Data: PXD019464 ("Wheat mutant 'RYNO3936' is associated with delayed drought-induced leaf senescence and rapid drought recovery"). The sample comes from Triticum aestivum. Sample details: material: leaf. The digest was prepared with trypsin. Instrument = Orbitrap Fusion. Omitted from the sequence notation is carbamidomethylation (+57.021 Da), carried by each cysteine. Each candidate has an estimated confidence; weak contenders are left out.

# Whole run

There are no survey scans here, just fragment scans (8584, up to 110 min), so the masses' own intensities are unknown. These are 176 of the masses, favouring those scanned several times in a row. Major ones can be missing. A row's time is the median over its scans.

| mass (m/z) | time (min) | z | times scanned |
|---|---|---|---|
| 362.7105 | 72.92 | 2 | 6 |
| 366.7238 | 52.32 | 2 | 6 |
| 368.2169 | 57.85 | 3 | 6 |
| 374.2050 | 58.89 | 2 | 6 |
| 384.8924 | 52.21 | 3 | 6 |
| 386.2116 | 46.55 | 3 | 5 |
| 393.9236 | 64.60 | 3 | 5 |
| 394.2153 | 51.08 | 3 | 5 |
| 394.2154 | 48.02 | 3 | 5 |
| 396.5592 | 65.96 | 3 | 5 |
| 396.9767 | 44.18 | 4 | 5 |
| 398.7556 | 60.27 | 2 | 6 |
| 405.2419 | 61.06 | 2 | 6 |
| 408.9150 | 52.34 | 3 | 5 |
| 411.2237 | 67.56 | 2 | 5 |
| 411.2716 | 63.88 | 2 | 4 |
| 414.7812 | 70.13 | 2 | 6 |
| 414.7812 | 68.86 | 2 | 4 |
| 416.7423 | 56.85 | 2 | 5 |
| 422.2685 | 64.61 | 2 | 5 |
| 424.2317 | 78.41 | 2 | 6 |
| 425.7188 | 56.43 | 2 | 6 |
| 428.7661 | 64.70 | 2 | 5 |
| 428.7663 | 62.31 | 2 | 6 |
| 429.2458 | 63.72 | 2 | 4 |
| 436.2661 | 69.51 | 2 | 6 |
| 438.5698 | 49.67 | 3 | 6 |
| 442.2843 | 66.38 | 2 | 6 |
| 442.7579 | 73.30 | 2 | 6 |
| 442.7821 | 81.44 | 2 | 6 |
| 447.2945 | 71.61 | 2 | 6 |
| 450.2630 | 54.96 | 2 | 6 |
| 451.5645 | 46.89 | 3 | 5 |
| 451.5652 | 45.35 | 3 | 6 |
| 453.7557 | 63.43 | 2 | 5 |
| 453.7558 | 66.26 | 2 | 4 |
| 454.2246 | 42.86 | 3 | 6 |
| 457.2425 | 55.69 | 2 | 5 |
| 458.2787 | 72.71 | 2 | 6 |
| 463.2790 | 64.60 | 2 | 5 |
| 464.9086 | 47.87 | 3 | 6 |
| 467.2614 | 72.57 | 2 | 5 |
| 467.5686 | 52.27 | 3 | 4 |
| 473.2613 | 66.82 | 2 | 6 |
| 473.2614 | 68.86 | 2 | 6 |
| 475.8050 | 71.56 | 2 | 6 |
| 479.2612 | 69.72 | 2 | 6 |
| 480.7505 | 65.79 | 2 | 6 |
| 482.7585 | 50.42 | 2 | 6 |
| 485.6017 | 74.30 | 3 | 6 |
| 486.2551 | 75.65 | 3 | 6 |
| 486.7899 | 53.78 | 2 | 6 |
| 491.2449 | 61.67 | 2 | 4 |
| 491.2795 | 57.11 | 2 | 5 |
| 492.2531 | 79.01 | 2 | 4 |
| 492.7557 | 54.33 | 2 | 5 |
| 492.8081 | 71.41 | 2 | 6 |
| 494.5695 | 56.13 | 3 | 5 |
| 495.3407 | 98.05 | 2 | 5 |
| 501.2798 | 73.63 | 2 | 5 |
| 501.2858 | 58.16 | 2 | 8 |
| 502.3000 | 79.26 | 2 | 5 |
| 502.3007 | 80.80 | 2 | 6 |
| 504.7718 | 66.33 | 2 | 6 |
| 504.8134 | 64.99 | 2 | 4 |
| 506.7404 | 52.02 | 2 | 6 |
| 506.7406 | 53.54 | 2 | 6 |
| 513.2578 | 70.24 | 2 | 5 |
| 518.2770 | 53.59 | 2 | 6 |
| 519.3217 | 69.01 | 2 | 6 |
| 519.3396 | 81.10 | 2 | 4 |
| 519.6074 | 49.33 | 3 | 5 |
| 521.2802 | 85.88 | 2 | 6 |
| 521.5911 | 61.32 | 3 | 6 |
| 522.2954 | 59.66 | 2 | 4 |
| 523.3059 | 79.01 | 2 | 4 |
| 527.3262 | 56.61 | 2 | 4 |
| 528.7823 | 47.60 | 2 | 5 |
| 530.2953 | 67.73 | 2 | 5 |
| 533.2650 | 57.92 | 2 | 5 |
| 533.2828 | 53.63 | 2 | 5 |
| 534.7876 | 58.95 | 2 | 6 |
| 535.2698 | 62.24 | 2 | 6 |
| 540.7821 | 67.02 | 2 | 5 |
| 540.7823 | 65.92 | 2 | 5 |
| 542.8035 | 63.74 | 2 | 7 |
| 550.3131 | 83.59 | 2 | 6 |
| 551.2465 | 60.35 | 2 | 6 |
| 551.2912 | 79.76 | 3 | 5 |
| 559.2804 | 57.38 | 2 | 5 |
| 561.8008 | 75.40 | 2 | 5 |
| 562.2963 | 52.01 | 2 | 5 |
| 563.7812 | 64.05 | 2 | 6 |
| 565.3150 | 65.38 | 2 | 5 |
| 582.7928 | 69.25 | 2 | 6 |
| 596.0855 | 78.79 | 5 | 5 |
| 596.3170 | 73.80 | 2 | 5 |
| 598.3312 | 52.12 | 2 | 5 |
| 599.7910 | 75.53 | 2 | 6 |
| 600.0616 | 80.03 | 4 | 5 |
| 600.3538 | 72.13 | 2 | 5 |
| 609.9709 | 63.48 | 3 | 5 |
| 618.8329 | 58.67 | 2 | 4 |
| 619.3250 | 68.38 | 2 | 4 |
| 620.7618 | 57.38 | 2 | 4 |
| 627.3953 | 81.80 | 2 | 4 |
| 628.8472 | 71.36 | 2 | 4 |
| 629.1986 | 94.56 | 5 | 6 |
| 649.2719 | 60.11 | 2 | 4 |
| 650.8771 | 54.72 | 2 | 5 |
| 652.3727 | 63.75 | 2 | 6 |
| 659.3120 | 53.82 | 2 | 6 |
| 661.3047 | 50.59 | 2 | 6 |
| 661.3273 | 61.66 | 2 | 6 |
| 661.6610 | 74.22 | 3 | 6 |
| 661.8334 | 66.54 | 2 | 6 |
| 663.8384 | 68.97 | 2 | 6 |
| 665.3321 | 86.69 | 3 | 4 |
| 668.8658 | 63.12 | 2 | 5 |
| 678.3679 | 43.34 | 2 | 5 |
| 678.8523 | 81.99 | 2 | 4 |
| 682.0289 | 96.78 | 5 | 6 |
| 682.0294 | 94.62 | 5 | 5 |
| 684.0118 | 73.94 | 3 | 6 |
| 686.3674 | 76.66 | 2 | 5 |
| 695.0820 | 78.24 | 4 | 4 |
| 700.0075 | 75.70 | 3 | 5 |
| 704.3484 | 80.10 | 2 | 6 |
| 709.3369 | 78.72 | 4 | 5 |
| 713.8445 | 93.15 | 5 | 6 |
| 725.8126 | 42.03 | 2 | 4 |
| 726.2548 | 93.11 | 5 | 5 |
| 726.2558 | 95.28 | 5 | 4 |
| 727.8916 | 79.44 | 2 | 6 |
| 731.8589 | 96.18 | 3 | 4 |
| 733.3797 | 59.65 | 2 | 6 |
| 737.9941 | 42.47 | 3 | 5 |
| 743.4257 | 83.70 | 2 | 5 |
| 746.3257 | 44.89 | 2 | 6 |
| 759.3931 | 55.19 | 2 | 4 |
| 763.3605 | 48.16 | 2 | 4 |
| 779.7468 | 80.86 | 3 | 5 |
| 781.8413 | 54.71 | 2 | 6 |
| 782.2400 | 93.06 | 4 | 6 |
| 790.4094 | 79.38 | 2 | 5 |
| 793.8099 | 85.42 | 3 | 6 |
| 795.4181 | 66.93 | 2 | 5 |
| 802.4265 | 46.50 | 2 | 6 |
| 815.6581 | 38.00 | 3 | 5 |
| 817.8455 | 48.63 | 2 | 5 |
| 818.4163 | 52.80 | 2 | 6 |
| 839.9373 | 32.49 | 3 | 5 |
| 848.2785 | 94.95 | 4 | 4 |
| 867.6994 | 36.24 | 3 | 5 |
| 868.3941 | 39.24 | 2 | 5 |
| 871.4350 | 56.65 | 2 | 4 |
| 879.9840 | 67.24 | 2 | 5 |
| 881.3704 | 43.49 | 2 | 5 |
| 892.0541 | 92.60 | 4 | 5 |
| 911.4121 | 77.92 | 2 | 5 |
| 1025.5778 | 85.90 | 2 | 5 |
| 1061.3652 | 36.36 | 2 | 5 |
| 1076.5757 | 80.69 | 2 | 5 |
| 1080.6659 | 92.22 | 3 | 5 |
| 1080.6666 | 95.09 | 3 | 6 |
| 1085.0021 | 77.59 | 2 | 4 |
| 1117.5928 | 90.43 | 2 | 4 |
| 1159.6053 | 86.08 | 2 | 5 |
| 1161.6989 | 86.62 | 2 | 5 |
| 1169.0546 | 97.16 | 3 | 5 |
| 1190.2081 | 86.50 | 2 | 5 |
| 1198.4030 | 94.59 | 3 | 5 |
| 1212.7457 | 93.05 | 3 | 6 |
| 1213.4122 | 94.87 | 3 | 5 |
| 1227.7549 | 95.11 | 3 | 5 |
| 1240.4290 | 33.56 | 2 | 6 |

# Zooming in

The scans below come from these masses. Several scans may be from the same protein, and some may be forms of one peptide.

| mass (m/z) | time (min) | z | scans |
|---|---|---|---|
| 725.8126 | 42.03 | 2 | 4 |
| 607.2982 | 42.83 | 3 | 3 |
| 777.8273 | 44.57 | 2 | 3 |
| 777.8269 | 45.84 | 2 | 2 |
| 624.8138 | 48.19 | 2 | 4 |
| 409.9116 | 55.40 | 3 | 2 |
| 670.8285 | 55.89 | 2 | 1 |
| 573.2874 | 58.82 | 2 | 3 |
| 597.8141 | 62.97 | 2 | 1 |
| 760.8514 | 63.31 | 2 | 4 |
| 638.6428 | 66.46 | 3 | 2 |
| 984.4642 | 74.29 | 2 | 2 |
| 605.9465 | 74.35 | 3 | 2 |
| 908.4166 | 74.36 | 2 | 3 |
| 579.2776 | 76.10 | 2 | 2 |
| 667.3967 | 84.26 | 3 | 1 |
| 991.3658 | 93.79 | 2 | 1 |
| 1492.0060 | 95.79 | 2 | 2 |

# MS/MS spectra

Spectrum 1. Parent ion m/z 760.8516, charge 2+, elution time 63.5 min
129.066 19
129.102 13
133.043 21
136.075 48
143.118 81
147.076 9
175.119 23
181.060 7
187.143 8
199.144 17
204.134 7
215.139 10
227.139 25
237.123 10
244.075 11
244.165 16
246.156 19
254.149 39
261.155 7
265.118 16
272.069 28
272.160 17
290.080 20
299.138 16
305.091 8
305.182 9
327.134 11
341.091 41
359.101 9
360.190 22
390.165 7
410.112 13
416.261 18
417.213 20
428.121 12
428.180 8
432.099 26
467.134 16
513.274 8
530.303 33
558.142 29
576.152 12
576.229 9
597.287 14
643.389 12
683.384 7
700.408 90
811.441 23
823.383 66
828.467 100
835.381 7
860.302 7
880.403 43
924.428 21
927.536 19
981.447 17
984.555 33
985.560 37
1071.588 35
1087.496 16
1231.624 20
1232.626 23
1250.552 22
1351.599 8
Sequences that fit:
  ECCSGVQGLNGLAR (99%)
Protein: Probable non-specific lipid-transfer protein 3 (LTP3, Q84N29)
Peak identities: {"133.043": "imm(C(cam))", "175.119": "y1+", "246.156": "y2+", "272.069": "b2-H2O+", "290.080": "b2+", "305.091": "internal CSG", "416.261": "y4+", "432.099": "b3-H2O+", "513.274": "y5-NH3+", "530.303": "y5+", "576.152": "b5-H2O+", "643.389": "y6+", "683.384": "y7-NH3+", "700.408": "y7+", "811.441": "y8-NH3+", "828.467": "y8+", "860.302": "b8-H2O+", "927.536": "y9+", "984.555": "y10+", "985.560": "y10+ 13C", "1071.588": "y11+", "1231.624": "y12+", "1232.626": "y12+ 13C"}

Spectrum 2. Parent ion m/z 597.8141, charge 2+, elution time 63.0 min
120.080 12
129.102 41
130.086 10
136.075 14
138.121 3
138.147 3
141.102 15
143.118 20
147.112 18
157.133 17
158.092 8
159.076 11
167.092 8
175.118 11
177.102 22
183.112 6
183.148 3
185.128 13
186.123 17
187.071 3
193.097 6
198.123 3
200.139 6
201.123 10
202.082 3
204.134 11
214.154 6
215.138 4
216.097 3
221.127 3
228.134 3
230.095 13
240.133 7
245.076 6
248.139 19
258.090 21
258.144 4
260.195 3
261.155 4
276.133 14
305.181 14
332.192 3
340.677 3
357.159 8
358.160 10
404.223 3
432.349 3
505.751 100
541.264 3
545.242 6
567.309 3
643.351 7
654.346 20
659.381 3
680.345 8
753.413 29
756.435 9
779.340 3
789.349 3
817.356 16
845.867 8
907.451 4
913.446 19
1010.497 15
Sequences that fit:
  LAPCVSYVTGK (99%)
Protein: a variant or close relative of Probable non-specific lipid-transfer protein 3 (LTP3, Q84N29)
Peak identities: {"129.102": "y1-H2O+", "130.086": "y1-NH3+", "136.075": "imm(Y)", "147.112": "y1+", "157.133": "a2+", "159.076": "internal TG", "183.112": "internal VT-H2O", "185.128": "b2+", "186.123": "y2-H2O+", "201.123": "internal VT", "204.134": "y2+", "230.095": "internal PC-CO", "240.133": "internal VTG-H2O", "258.090": "internal PC", "258.144": "internal VTG", "305.181": "y3+", "357.159": "internal PCV", "505.751": "y9++", "541.264": "y10++", "567.309": "y5+", "654.346": "y6+", "753.413": "y7+", "913.446": "y8+", "1010.497": "y9+"}

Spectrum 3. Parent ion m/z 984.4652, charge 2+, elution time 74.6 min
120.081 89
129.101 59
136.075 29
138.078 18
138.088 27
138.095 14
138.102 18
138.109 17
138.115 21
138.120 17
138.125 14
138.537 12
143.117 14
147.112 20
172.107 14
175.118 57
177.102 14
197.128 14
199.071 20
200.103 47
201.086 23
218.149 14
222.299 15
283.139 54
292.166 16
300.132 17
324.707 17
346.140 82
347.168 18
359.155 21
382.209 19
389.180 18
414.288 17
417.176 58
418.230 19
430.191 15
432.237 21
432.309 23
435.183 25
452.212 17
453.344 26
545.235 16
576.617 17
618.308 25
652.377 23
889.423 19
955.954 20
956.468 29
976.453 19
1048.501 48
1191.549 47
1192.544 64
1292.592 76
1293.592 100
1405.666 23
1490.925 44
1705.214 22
Sequences that fit:
  ESFAQITGSASAAEAEAEAK (99%)
Protein: Protein HHL1, chloroplastic (LOC123137376, A0A3B6PNP9)
Peak identities: {"120.081": "imm(F)", "129.101": "y1-H2O+", "147.112": "y1+", "199.071": "b2-H2O+", "218.149": "y2+", "346.140": "b3-H2O+", "347.168": "internal FAQ", "359.155": "internal SAAE", "417.176": "b4-H2O+", "418.230": "y4+", "435.183": "b4+", "545.235": "b5-H2O+", "618.308": "y6+", "889.423": "y9+", "976.453": "y10+", "1191.549": "y13+", "1192.544": "y13+ 13C", "1292.592": "y14+", "1293.592": "y14+ 13C", "1405.666": "y15+"}

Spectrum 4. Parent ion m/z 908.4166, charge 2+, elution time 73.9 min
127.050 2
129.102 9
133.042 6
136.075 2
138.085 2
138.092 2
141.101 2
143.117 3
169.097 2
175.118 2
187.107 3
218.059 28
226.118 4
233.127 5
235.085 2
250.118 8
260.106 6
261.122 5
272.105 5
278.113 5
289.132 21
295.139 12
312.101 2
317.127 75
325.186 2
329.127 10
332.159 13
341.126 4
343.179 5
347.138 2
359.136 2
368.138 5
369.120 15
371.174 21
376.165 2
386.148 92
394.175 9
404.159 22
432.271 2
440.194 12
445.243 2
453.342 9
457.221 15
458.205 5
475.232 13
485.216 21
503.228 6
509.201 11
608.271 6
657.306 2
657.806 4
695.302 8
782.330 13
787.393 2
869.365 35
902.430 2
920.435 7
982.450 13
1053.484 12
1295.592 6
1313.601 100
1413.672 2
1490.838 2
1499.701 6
Sequences that fit:
  CGVSVPYAISSSVDCSK (99%)
Protein: Non-specific lipid-transfer protein (LOC123177917, A0A3B6FF82)
Peak identities: {"129.102": "y1-H2O+", "133.042": "a1+", "136.075": "imm(Y)", "169.097": "internal VS-H2O", "187.107": "internal VS", "218.059": "b2+", "233.127": "internal PY-CO", "261.122": "internal PY", "289.132": "a3+", "317.127": "b3+", "332.159": "internal PYA", "376.165": "y3-H2O+", "386.148": "b4-H2O+", "394.175": "y3+", "404.159": "b4+", "445.243": "internal PYAI", "475.232": "a5+", "485.216": "b5-H2O+", "503.228": "b5+", "509.201": "y4+", "608.271": "y5+", "657.306": "y12++", "695.302": "y6+", "782.330": "y7+", "869.365": "y8+", "982.450": "y9+", "1053.484": "y10+", "1295.592": "y12-H2O+", "1313.601": "y12+", "1499.701": "y14+"}

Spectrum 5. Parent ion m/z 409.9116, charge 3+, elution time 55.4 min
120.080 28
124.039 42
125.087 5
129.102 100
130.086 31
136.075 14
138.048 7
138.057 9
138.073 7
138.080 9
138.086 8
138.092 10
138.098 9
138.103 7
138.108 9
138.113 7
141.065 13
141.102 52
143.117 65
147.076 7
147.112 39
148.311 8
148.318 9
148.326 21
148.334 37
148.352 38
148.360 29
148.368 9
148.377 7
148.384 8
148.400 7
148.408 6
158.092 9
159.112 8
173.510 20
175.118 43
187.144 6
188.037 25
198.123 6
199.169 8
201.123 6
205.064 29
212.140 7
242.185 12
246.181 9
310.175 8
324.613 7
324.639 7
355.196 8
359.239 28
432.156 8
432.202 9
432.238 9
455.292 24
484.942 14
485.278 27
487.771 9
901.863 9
Sequences that fit: no reliable match

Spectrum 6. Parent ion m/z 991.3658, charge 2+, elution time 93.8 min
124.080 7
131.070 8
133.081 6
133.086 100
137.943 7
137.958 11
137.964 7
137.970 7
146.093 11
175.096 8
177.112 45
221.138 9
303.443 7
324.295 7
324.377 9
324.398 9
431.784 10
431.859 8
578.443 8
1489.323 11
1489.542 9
Sequences that fit: unknown

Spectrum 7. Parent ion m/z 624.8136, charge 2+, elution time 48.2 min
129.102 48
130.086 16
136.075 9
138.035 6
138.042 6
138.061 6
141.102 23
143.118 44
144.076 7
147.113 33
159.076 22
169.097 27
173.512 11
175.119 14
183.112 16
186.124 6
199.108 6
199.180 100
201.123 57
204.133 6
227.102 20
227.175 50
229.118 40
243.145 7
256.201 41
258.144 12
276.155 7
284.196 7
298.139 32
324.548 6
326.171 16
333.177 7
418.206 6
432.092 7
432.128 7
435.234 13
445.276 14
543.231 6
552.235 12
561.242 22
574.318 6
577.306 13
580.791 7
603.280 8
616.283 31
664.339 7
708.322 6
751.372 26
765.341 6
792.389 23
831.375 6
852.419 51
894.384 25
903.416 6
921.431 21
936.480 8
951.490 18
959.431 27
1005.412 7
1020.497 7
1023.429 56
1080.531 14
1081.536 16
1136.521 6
Sequences that fit:
  APEVTSSAAPYR (99%)
Protein: 40S ribosomal protein S17 (LOC123121722, A0A3B5YWZ3)
Peak identities: {"136.075": "imm(Y)", "141.102": "a2+", "169.097": "b2+", "175.119": "y1+", "298.139": "b3+", "326.171": "internal PEV", "418.206": "y3-NH3+", "435.234": "y3+", "577.306": "y5+", "664.339": "y6+", "751.372": "y7+", "852.419": "y8+", "951.490": "y9+", "1080.531": "y10+", "1081.536": "y10+ 13C"}

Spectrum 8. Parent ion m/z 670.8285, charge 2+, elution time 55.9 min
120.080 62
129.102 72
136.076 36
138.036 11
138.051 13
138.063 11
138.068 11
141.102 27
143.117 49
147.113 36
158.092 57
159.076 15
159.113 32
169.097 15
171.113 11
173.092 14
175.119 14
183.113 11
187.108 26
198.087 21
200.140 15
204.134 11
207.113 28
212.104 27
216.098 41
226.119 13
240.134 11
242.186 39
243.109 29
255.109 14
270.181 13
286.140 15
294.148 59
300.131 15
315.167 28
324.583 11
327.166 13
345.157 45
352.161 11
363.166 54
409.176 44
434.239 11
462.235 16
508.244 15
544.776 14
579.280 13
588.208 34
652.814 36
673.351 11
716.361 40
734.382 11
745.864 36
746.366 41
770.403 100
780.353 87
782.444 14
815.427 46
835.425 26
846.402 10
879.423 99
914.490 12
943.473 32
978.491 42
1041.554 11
Sequences that fit:
  FSQVVSNAVDM(ox)K (99%)
Protein: Uncharacterized protein (CAMPLR22A2D_LOCUS5093, A0A7H4LPC2)
Peak identities: {"120.080": "imm(F)", "129.102": "y1-H2O+", "147.113": "y1+", "207.113": "a2+", "286.140": "internal AVD", "294.148": "y2+", "315.167": "internal SQV", "345.157": "b3-H2O+", "363.166": "b3+", "409.176": "y3+", "434.239": "a4+", "462.235": "b4+", "508.244": "y4+", "544.776": "y10-H2O++", "579.280": "y5+", "716.361": "y7-CH4SO+", "780.353": "y7+", "815.427": "y8-CH4SO+", "879.423": "y8+", "914.490": "y9-CH4SO+", "978.491": "y9+"}

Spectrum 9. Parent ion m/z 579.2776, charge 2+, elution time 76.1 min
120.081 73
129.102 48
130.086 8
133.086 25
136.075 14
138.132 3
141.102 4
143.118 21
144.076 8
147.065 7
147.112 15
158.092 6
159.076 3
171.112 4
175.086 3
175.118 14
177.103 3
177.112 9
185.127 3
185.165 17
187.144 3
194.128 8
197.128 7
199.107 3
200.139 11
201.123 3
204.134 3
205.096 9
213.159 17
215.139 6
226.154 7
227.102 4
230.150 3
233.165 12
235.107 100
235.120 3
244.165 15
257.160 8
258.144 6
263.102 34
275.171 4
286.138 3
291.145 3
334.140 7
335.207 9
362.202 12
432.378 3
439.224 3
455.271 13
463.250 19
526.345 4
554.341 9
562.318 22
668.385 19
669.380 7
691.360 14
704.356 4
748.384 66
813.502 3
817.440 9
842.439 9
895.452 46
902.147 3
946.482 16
Sequences that fit:
  DFFGEVTSGAK (99%)
Protein: Protein HHL1, chloroplastic (LOC123137376, A0A3B6PNP9)
Peak identities: {"120.081": "imm(F)", "129.102": "y1-H2O+", "130.086": "y1-NH3+", "147.112": "y1+", "177.103": "internal FG-CO", "200.139": "y2-H2O+", "201.123": "y2-NH3+", "205.096": "internal FG", "235.107": "a2+", "257.160": "y3-H2O+", "258.144": "y3-NH3+", "263.102": "b2+", "275.171": "y3+", "286.138": "internal GEV", "334.140": "internal FGE", "362.202": "y4+", "439.224": "y9-H2O++", "463.250": "y5+", "562.318": "y6+", "691.360": "y7+", "748.384": "y8+", "895.452": "y9+"}

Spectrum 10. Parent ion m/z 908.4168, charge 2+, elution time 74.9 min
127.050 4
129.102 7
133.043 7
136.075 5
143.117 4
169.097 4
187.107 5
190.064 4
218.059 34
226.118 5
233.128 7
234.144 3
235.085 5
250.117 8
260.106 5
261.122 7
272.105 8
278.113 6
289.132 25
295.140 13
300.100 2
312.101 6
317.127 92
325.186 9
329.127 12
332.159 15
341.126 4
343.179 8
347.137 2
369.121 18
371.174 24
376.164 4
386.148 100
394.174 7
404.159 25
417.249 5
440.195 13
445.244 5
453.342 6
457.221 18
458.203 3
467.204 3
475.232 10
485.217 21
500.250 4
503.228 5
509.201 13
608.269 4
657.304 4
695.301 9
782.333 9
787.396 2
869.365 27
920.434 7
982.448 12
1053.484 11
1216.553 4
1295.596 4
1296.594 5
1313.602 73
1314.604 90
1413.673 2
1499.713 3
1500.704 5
The same precursor as scan 4. The peaks in common include scan 4's y6+, y7+, y8+, y9+, y10+, y12+, y12++ and y14+.
Sequences that fit:
  CGVSVPYAISSSVDCSK (99%)
Protein: Non-specific lipid-transfer protein (LOC123177917, A0A3B6FF82)
Peak identities: {"129.102": "y1-H2O+", "133.043": "a1+", "136.075": "imm(Y)", "169.097": "internal VS-H2O", "187.107": "internal VS", "190.064": "a2+", "218.059": "b2+", "233.128": "internal PY-CO", "234.144": "y2+", "261.122": "internal PY", "289.132": "a3+", "317.127": "b3+", "332.159": "internal PYA", "376.164": "y3-H2O+", "386.148": "b4-H2O+", "394.174": "y3+", "404.159": "b4+", "445.244": "internal PYAI", "475.232": "a5+", "485.217": "b5-H2O+", "503.228": "b5+", "509.201": "y4+", "608.269": "y5+", "657.304": "y12++", "695.301": "y6+", "782.333": "y7+", "869.365": "y8+", "982.448": "y9+", "1053.484": "y10+", "1216.553": "y11+", "1295.596": "y12-H2O+", "1296.594": "y12-H2O+ 13C", "1313.602": "y12+", "1314.604": "y12+ 13C", "1499.713": "y14+", "1500.704": "y14+ 13C"}

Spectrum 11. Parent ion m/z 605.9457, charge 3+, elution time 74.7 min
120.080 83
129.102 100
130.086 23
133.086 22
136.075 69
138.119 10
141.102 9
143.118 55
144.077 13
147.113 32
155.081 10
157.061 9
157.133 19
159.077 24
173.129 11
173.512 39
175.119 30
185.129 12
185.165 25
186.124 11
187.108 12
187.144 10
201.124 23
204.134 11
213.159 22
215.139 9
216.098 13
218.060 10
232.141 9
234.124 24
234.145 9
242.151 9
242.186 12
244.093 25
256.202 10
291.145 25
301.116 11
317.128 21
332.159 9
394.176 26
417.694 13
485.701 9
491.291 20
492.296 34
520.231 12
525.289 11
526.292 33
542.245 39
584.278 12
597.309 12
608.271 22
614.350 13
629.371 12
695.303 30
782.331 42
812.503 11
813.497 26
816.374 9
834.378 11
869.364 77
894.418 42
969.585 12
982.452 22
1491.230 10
Same neutral mass as scan 4, in a different charge state. The peaks in common include that scan's b2+, b3+, y3+, y5+, y6+, y7+, y8+ and y9+.
Sequences that fit:
  CGVSVPYAISSSVDCSK (99%)
Protein: Non-specific lipid-transfer protein (LOC123177917, A0A3B6FF82)
Peak identities: {"129.102": "y1-H2O+", "130.086": "y1-NH3+", "136.075": "imm(Y)", "147.113": "y1+", "218.060": "b2+", "234.145": "y2+", "317.128": "b3+", "332.159": "internal PYA", "394.176": "y3+", "608.271": "y5+", "695.303": "y6+", "782.331": "y7+", "816.374": "b8-H2O+", "834.378": "b8+", "869.364": "y8+", "982.452": "y9+"}

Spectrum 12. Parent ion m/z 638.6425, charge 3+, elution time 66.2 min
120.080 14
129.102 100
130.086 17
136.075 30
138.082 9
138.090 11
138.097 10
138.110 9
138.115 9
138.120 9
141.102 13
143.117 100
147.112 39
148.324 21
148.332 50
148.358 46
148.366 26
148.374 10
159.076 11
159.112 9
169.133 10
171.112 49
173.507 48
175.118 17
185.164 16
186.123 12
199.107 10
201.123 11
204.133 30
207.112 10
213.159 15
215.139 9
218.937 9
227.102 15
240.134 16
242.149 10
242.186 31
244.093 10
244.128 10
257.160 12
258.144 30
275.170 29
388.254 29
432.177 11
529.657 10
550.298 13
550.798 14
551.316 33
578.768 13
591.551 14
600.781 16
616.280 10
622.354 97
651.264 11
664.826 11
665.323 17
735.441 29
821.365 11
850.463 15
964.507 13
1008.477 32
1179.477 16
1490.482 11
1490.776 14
Sequences that fit:
  VAEKDYDENDLAYLQK (99%)
Protein: Translation machinery associated TMA7 (LOC123165011, A0A3B6TWW3)
Peak identities: {"129.102": "y1-H2O+", "130.086": "y1-NH3+", "136.075": "imm(Y)", "138.090": "y2++", "143.117": "a2+", "147.112": "y1+", "171.112": "b2+", "257.160": "y2-H2O+", "258.144": "y2-NH3+", "275.170": "y2+", "388.254": "y3+", "551.316": "y4+", "622.354": "y5+", "735.441": "y6+", "821.365": "b7+", "850.463": "y7+", "964.507": "y8+", "1179.477": "b10+"}

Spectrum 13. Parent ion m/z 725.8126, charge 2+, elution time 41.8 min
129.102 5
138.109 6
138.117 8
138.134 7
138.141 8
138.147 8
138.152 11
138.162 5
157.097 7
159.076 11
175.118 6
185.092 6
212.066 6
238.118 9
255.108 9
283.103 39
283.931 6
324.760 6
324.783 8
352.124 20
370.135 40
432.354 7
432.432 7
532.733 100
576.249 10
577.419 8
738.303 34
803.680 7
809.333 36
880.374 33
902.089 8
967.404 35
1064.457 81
Sequences that fit:
  GNGASPSAACCSGVR (99%)
Protein: Non-specific lipid-transfer protein (LOC123177917, A0A3B6FF82)
Peak identities: {"129.102": "internal GV-CO", "157.097": "internal GV", "159.076": "internal AS", "175.118": "y1+", "185.092": "internal SP", "212.066": "b3-NH3+", "283.103": "b4-NH3+", "370.135": "b5-NH3+", "532.733": "y10++", "576.249": "y11++", "738.303": "y6+", "809.333": "y7+", "880.374": "y8+", "967.404": "y9+", "1064.457": "y10+"}

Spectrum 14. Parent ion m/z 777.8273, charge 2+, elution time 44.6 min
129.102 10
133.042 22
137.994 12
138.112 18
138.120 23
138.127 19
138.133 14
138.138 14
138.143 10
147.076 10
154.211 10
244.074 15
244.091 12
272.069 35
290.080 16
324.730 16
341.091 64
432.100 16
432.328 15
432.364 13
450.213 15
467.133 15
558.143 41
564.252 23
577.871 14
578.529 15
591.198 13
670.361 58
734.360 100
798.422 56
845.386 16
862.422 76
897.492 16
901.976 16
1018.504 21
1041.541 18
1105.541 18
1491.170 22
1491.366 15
Sequences that fit:
  ECCSGVQGLNGM(ox)AR (99%)
Protein: a variant or close relative of Probable non-specific lipid-transfer protein 3 (LTP3, Q84N29)
Peak identities: {"133.042": "imm(C(cam))", "272.069": "b2-H2O+", "290.080": "b2+", "432.100": "b3-H2O+", "450.213": "y4+", "564.252": "y5+", "670.361": "y7-CH4SO+", "734.360": "y7+", "798.422": "y8-CH4SO+", "845.386": "y8-NH3+", "862.422": "y8+", "897.492": "y9-CH4SO+", "1018.504": "y10+", "1041.541": "y11-CH4SO+", "1105.541": "y11+"}

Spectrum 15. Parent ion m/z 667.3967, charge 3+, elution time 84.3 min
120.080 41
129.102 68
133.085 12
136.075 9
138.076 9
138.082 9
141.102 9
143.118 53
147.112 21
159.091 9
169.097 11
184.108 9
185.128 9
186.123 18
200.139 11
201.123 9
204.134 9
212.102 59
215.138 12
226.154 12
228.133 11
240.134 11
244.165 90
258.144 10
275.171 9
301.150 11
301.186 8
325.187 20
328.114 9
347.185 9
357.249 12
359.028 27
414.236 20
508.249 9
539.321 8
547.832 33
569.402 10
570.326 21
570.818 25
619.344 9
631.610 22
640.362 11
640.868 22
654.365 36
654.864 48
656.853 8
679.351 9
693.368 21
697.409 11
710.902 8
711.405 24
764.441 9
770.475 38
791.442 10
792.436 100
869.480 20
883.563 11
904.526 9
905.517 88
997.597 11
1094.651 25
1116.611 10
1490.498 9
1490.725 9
Sequences that fit: unknown

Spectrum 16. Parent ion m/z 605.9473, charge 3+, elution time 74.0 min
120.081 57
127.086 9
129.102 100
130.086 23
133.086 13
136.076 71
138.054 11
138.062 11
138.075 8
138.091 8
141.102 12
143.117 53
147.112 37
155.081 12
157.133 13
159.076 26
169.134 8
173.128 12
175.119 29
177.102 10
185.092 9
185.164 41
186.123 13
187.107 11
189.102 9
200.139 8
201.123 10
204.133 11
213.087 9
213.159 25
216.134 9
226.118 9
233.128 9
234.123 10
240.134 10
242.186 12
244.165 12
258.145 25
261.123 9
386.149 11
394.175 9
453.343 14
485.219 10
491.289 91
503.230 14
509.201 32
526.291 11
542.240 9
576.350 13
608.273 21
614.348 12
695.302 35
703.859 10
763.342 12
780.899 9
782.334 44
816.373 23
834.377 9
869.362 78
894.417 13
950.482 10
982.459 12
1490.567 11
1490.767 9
Same neutral mass as scan 10, at another charge. Recurring here: that scan's b5+, y3+, y4+, y5+, y6+, y7+, y8+ and y9+.
Sequences that fit:
  CGVSVPYAISSSVDCSK (99%)
Protein: Non-specific lipid-transfer protein (LOC123177917, A0A3B6FF82)
Peak identities: {"129.102": "y1-H2O+", "130.086": "y1-NH3+", "136.076": "imm(Y)", "147.112": "y1+", "216.134": "y2-H2O+", "386.149": "b4-H2O+", "394.175": "y3+", "485.219": "b5-H2O+", "503.230": "b5+", "509.201": "y4+", "608.273": "y5+", "695.302": "y6+", "763.342": "b7+", "782.334": "y7+", "816.373": "b8-H2O+", "834.377": "b8+", "869.362": "y8+", "982.459": "y9+"}

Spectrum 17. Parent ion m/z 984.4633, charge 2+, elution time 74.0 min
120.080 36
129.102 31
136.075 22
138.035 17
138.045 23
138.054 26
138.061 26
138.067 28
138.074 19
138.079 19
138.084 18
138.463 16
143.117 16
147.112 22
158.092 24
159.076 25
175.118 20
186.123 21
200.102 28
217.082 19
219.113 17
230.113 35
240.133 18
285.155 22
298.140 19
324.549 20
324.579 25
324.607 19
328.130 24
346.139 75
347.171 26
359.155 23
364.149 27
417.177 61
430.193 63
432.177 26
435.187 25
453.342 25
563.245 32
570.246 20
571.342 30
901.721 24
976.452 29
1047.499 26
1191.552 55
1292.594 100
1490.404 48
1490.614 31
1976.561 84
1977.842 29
The same precursor as scan 3. The peaks in common include that scan's b4+, y1+, y10+, y13+ and y14+.
Sequences that fit:
  ESFAQITGSASAAEAEAEAK (90%)
Protein: Protein HHL1, chloroplastic (LOC123137376, A0A3B6PNP9)
Peak identities: {"120.080": "imm(F)", "129.102": "y1-H2O+", "147.112": "y1+", "217.082": "b2+", "230.113": "internal ASA", "346.139": "b3-H2O+", "347.171": "internal FAQ", "359.155": "internal SAAE", "364.149": "b3+", "417.177": "b4-H2O+", "435.187": "b4+", "563.245": "b5+", "976.452": "y10+", "1047.499": "y11+", "1191.552": "y13+", "1292.594": "y14+"}

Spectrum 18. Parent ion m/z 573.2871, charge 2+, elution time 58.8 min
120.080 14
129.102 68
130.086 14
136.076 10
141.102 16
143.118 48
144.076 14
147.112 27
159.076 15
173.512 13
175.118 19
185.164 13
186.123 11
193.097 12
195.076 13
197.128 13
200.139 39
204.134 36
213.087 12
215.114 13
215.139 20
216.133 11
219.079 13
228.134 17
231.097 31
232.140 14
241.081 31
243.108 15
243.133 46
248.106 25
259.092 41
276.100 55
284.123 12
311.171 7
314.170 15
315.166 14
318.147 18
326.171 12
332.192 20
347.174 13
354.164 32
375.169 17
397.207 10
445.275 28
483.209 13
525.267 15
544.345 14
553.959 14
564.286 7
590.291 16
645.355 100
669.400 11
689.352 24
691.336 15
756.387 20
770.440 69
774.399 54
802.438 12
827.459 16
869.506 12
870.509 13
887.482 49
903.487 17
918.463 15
Sequences that fit:
  EELEAELQGK (50%)
  EEIEAELQGK (50%)
Protein: Phospholipase/carboxylesterase/thioesterase domain-containing protein (TRAES_3BF083200070CFD_c1, A0A077S1R3)
Peak identities (best match): {"129.102": "y1-H2O+", "130.086": "y1-NH3+", "147.112": "y1+", "186.123": "y2-H2O+", "204.134": "y2+", "231.097": "a2+", "241.081": "b2-H2O+", "259.092": "b2+", "314.170": "internal LEA", "315.166": "y3-NH3+", "332.192": "y3+", "354.164": "b3-H2O+", "445.275": "y4+", "483.209": "b4-H2O+", "564.286": "p-H2O++", "645.355": "y6+", "756.387": "y7-H2O+", "774.399": "y7+", "887.482": "y8+"}

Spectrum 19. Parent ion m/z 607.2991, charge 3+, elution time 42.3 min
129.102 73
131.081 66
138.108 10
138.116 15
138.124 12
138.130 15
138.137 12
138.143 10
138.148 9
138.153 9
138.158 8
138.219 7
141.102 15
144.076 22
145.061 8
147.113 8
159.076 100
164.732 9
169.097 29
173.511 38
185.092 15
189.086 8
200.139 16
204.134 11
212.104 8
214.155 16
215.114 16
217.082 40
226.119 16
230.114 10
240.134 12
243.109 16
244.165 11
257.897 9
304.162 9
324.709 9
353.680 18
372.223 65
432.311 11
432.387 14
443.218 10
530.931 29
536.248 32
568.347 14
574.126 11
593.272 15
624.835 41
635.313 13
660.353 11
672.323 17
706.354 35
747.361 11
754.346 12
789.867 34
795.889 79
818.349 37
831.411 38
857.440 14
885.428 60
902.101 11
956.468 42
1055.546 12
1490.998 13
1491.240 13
Sequences that fit:
  SAAPAETHVAPSEEAPQK (90%)
Protein: dihydrolipoyllysine-residue succinyltransferase (CAMPLR22A2D_LOCUS339, A0A9R1EN80)
Peak identities: {"129.102": "y1-H2O+", "131.081": "a2+", "147.113": "y1+", "159.076": "b2+", "212.104": "b3-H2O+", "230.114": "b3+", "240.134": "internal AAP", "372.223": "y3+", "443.218": "y8++", "530.931": "y15+++", "536.248": "internal PAETH", "635.313": "internal PAETHV", "747.361": "y14++", "795.889": "y15++", "831.411": "y16++", "885.428": "y8+", "956.468": "y9+"}

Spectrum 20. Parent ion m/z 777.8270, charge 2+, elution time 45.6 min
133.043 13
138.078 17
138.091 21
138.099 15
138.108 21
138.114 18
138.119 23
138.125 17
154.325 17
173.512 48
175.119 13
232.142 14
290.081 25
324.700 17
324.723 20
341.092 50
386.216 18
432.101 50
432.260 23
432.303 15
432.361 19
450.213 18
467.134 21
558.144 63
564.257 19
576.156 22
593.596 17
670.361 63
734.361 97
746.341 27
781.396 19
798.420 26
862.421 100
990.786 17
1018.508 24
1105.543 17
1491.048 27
The same precursor as scan 14. Recurring here: scan 14's b2+, y4+, y5+, y7+, y8+, y10+ and y11+.
Sequences that fit:
  ECCSGVQGLNGM(ox)AR (99%)
Protein: a variant or close relative of Probable non-specific lipid-transfer protein 3 (LTP3, Q84N29)
Peak identities: {"133.043": "imm(C(cam))", "175.119": "y1+", "290.081": "b2+", "386.216": "y4-CH4SO+", "432.101": "b3-H2O+", "450.213": "y4+", "564.257": "y5+", "576.156": "b5-H2O+", "670.361": "y7-CH4SO+", "734.361": "y7+", "798.420": "y8-CH4SO+", "862.421": "y8+", "1018.508": "y10+", "1105.543": "y11+"}

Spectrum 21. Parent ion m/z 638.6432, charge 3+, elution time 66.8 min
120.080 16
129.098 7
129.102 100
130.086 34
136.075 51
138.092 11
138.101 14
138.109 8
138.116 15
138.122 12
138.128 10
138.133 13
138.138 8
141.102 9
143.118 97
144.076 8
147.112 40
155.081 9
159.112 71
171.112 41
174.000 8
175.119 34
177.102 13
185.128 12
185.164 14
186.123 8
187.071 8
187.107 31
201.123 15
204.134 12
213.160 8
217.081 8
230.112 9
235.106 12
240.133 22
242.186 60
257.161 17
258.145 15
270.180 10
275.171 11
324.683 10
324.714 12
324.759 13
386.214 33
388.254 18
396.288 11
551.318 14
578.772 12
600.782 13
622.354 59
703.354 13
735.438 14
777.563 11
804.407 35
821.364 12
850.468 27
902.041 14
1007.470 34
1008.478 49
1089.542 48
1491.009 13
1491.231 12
Same precursor as scan 12. Recurring here: that scan's b7+, y1+, y2+, y3+, y4+, y5+, y6+ and y7+.
Sequences that fit:
  VAEKDYDENDLAYLQK (99%)
Protein: Translation machinery associated TMA7 (LOC123165011, A0A3B6TWW3)
Peak identities: {"129.102": "y1-H2O+", "130.086": "y1-NH3+", "136.075": "imm(Y)", "143.118": "a2+", "147.112": "y1+", "171.112": "b2+", "257.161": "y2-H2O+", "258.145": "y2-NH3+", "275.171": "y2+", "388.254": "y3+", "551.318": "y4+", "622.354": "y5+", "735.438": "y6+", "821.364": "b7+", "850.468": "y7+"}

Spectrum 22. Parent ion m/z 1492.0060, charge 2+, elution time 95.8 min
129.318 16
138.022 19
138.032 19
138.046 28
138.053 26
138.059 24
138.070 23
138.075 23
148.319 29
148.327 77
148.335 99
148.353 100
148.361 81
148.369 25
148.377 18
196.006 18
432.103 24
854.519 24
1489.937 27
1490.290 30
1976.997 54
Sequences that fit: not identified

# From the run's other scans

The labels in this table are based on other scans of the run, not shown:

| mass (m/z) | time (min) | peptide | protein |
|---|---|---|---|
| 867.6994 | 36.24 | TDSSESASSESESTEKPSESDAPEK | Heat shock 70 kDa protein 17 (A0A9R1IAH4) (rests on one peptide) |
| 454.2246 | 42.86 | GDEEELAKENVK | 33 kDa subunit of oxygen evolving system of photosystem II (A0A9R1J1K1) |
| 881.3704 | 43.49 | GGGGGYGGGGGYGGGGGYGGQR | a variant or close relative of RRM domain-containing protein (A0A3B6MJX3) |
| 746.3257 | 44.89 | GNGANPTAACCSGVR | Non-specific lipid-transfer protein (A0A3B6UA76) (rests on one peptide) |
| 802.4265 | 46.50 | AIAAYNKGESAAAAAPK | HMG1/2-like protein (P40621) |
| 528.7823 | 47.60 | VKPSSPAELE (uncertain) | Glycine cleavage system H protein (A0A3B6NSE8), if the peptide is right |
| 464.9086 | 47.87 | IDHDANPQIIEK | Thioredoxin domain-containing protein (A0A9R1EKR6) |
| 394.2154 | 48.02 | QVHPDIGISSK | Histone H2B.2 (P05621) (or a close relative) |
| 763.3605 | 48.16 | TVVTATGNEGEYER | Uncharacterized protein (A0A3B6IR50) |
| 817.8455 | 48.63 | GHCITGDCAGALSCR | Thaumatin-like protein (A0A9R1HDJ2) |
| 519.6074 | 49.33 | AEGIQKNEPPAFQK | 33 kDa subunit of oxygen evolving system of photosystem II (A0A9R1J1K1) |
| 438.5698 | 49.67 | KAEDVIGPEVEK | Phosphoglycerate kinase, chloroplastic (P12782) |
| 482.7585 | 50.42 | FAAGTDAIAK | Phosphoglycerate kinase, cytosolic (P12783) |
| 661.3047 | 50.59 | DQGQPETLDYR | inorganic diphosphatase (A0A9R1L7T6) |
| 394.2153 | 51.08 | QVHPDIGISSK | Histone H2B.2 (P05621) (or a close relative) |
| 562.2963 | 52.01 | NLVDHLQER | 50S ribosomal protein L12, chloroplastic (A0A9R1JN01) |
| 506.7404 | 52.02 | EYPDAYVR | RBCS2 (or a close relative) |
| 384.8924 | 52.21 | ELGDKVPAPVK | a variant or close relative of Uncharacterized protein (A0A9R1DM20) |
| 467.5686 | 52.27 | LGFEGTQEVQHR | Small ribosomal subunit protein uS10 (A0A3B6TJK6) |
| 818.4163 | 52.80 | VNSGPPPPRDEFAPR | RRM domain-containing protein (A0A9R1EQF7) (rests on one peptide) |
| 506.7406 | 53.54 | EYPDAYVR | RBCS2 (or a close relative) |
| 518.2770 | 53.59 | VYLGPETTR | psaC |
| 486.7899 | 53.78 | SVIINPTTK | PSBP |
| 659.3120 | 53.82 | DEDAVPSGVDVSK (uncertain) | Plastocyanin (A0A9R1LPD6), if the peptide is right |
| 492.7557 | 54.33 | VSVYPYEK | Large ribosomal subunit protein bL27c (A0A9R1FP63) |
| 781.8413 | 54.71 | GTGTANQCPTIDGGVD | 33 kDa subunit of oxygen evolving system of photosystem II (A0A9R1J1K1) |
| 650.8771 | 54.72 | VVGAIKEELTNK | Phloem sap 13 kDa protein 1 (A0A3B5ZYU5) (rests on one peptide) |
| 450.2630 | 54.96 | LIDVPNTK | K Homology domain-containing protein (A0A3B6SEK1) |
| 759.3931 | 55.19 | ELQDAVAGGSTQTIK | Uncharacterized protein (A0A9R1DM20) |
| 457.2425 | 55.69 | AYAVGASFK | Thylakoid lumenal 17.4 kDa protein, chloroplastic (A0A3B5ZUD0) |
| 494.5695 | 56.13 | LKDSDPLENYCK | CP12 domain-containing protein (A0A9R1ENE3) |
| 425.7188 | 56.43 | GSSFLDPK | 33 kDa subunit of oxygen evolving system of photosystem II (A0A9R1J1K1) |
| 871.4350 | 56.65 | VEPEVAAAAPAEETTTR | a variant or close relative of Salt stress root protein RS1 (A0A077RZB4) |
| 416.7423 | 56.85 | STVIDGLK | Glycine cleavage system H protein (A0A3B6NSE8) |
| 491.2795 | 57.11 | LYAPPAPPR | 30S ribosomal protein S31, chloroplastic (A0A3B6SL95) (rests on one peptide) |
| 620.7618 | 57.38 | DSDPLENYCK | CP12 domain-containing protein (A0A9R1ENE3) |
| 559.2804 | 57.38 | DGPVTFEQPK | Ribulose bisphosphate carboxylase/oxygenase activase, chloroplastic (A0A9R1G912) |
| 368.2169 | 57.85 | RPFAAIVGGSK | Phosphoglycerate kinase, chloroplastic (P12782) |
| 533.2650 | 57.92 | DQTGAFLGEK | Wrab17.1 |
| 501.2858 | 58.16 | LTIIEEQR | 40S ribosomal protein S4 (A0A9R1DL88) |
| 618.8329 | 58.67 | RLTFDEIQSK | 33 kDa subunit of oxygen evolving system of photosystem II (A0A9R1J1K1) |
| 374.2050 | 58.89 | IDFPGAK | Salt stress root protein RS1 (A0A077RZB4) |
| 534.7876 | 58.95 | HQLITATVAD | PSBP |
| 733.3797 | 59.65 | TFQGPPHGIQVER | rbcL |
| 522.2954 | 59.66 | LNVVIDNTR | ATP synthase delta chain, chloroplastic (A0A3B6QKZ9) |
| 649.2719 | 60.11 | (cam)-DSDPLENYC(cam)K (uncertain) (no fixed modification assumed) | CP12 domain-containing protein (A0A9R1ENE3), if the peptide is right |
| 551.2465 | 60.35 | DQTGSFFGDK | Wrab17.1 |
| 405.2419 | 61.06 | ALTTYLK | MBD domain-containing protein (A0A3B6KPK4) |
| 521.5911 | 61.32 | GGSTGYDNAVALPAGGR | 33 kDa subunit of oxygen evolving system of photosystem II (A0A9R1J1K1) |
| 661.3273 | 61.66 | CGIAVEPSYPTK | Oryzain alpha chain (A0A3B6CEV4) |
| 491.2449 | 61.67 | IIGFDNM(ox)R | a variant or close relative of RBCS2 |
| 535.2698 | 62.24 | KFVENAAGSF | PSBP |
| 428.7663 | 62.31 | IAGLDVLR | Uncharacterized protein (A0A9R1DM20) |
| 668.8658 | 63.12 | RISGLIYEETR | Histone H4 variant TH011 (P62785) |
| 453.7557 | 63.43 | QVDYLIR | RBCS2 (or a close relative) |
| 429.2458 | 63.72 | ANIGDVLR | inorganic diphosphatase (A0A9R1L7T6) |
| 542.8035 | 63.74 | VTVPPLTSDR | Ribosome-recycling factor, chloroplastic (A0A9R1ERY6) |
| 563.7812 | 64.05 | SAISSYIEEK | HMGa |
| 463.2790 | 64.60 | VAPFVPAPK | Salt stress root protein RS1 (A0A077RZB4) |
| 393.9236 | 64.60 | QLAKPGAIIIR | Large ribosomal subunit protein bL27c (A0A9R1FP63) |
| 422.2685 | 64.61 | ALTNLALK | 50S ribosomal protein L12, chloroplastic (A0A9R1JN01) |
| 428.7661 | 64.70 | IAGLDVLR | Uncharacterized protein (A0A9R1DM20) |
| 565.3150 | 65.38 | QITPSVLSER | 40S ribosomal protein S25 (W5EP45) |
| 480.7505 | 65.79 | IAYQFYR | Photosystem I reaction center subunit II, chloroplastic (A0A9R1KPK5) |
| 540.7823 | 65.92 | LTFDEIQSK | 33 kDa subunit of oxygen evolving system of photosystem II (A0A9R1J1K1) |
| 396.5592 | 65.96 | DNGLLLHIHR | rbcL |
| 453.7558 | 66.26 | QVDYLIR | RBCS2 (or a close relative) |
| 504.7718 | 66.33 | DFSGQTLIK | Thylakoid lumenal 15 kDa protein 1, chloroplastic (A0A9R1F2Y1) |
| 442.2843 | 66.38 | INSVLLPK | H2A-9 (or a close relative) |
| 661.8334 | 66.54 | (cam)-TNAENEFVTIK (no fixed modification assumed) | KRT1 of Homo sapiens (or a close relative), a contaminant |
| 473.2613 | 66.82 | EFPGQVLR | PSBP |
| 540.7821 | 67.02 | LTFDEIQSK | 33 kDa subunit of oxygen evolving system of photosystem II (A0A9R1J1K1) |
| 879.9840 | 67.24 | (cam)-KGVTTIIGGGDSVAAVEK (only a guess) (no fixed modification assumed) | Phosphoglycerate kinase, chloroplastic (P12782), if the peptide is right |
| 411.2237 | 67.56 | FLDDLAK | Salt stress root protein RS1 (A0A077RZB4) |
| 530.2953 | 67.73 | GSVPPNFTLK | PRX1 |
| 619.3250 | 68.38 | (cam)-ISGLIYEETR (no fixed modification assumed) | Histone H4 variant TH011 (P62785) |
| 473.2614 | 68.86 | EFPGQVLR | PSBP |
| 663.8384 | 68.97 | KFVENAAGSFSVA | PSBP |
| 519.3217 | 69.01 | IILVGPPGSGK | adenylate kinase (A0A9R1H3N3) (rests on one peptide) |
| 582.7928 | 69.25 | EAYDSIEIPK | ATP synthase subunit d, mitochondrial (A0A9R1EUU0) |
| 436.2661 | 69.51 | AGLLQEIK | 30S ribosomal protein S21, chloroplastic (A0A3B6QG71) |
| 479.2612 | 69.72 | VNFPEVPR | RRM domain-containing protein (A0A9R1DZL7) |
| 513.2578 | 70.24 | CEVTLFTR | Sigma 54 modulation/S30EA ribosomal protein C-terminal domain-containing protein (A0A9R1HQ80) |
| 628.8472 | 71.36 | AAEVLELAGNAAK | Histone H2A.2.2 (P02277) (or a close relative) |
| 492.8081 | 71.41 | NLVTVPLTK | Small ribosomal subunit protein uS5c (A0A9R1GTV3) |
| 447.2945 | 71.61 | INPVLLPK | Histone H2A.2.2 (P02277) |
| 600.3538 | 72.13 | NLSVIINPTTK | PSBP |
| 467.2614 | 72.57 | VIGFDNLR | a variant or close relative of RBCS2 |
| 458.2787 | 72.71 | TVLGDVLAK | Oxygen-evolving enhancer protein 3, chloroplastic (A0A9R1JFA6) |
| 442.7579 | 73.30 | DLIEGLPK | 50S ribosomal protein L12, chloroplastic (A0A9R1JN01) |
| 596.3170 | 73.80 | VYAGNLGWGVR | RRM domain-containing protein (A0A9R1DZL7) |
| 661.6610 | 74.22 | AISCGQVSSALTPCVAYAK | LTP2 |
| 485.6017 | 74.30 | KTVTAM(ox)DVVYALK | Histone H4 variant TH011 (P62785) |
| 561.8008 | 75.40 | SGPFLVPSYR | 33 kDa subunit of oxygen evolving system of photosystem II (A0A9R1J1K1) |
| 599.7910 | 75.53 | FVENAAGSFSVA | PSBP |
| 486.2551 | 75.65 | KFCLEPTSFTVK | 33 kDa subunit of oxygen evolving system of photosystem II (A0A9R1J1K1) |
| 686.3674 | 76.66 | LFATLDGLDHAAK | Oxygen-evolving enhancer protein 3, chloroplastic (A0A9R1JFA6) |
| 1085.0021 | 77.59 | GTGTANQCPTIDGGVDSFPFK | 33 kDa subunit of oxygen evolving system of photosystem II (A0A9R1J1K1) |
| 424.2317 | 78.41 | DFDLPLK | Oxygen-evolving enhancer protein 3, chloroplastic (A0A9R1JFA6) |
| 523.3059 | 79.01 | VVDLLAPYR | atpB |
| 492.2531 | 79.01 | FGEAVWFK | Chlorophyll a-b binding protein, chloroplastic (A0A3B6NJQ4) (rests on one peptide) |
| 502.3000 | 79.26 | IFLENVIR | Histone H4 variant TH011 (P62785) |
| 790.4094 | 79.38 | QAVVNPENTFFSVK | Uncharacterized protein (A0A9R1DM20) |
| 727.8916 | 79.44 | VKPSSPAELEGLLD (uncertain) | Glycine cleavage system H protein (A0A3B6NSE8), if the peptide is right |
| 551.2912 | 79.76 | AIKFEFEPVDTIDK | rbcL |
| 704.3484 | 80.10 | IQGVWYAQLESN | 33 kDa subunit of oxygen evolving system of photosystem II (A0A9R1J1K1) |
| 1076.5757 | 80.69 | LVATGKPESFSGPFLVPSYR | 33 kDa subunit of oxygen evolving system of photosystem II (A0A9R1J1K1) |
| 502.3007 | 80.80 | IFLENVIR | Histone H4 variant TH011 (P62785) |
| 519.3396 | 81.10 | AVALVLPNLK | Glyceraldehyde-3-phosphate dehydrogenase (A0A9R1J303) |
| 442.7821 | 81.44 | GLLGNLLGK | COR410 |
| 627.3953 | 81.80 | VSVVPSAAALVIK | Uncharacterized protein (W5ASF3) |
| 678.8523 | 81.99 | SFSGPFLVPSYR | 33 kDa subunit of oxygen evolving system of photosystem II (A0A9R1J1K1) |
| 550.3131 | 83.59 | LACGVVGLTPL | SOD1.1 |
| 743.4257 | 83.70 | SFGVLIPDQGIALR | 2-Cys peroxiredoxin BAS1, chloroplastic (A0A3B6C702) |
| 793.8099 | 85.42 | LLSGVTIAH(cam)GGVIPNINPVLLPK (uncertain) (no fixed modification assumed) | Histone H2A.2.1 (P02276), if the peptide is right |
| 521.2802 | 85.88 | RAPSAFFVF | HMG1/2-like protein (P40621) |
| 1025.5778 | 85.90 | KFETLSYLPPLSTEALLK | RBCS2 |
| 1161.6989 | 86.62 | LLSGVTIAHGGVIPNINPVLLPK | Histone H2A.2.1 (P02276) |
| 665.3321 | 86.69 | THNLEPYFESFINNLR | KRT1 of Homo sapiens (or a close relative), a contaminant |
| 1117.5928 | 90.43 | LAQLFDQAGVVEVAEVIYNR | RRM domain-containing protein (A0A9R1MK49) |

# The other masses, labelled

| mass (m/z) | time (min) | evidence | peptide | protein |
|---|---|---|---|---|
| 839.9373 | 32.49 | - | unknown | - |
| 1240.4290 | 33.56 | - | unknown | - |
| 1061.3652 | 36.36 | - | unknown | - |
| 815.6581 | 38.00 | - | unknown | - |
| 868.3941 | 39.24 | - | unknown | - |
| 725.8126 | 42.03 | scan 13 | GNGASPSAACCSGVR | Non-specific lipid-transfer protein (A0A3B6FF82) |
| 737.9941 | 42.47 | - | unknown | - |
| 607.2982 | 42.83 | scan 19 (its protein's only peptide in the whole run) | SAAPAETHVAPSEEAPQK | dihydrolipoyllysine-residue succinyltransferase (A0A9R1EN80) (rests on one peptide) |
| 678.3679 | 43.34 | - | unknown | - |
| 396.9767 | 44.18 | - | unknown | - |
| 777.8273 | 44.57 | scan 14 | ECCSGVQGLNGM(ox)AR | a variant or close relative of LTP3 |
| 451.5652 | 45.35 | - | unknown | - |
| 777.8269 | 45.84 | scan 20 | ECCSGVQGLNGM(ox)AR | a variant or close relative of LTP3 |
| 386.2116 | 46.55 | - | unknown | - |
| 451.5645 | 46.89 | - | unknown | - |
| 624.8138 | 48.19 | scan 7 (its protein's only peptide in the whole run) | APEVTSSAAPYR | 40S ribosomal protein S17 (A0A3B5YWZ3) (rests on one peptide) |
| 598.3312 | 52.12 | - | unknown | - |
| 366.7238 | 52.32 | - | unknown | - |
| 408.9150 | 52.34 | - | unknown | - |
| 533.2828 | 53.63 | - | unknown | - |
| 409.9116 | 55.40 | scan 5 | unknown | - |
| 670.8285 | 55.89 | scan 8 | FSQVVSNAVDM(ox)K | Uncharacterized protein (A0A7H4LPC2) |
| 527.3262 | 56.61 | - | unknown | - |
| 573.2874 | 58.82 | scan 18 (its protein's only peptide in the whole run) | EELEAELQGK (I or L uncertain) | Phospholipase/carboxylesterase/thioesterase domain-containing protein (A0A077S1R3) (rests on one peptide) |
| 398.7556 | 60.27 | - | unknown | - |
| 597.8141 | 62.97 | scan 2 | LAPCVSYVTGK | a variant or close relative of LTP3 |
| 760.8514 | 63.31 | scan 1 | ECCSGVQGLNGLAR | LTP3 |
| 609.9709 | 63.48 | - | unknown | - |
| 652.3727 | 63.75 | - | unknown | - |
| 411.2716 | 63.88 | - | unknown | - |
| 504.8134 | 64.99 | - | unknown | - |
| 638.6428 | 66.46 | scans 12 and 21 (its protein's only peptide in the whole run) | VAEKDYDENDLAYLQK | Translation machinery associated TMA7 (A0A3B6TWW3) (rests on one peptide) |
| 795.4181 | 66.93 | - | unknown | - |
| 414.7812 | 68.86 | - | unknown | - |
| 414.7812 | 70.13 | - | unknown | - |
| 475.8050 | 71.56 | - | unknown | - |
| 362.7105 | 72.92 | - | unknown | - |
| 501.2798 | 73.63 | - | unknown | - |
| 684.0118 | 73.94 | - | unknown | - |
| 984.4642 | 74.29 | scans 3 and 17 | ESFAQITGSASAAEAEAEAK | Protein HHL1, chloroplastic (A0A3B6PNP9) |
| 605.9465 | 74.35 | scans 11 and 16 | CGVSVPYAISSSVDCSK | Non-specific lipid-transfer protein (A0A3B6FF82) |
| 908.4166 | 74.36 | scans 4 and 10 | CGVSVPYAISSSVDCSK | Non-specific lipid-transfer protein (A0A3B6FF82) |
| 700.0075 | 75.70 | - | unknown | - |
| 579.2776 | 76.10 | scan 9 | DFFGEVTSGAK | Protein HHL1, chloroplastic (A0A3B6PNP9) |
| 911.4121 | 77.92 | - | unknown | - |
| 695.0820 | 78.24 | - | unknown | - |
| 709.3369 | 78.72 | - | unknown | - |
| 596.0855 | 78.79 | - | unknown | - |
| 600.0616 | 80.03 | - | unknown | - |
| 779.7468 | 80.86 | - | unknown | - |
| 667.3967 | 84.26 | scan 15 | unknown | - |
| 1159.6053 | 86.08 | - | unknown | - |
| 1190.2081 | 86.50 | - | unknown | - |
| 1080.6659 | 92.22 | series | likely an ethoxylated polymer, one of a series 44.026 Da apart in neutral mass | - |
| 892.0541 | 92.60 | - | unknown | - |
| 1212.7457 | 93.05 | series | likely an ethoxylated polymer, one of a series 44.026 Da apart in neutral mass | - |
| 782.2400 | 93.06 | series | likely an ethoxylated polymer, one of a series 44.026 Da apart in neutral mass | - |
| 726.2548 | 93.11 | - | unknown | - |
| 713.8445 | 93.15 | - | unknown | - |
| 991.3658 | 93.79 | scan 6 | unknown | - |
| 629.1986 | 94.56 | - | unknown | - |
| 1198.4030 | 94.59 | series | likely an ethoxylated polymer, one of a series 44.026 Da apart in neutral mass | - |
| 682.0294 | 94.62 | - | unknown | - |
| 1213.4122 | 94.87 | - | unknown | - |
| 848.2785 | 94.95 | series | likely an ethoxylated polymer, one of a series 44.026 Da apart in neutral mass | - |
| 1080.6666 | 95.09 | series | likely an ethoxylated polymer, one of a series 44.026 Da apart in neutral mass | - |
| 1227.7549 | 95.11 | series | likely an ethoxylated polymer, one of a series 44.026 Da apart in neutral mass | - |
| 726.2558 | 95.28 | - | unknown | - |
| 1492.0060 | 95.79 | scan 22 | unknown | - |
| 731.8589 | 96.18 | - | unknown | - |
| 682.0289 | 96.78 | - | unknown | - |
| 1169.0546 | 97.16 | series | likely an ethoxylated polymer, one of a series 44.026 Da apart in neutral mass | - |
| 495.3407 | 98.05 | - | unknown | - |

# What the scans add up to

- Scans 1, 2, 14 and 20: 3 peptides of Probable non-specific lipid-transfer protein 3 (LTP3, Q84N29) or of its close relatives.
- Scans 3, 9 and 17: 2 peptides of Protein HHL1, chloroplastic (LOC123137376, A0A3B6PNP9). These scans cover residues 196-226 of its 256 residues.
- Scans 4, 10, 11, 13 and 16: 2 peptides of Non-specific lipid-transfer protein (LOC123177917, A0A3B6FF82). These scans cover residues 80-94 and 132-148 of its 150 residues.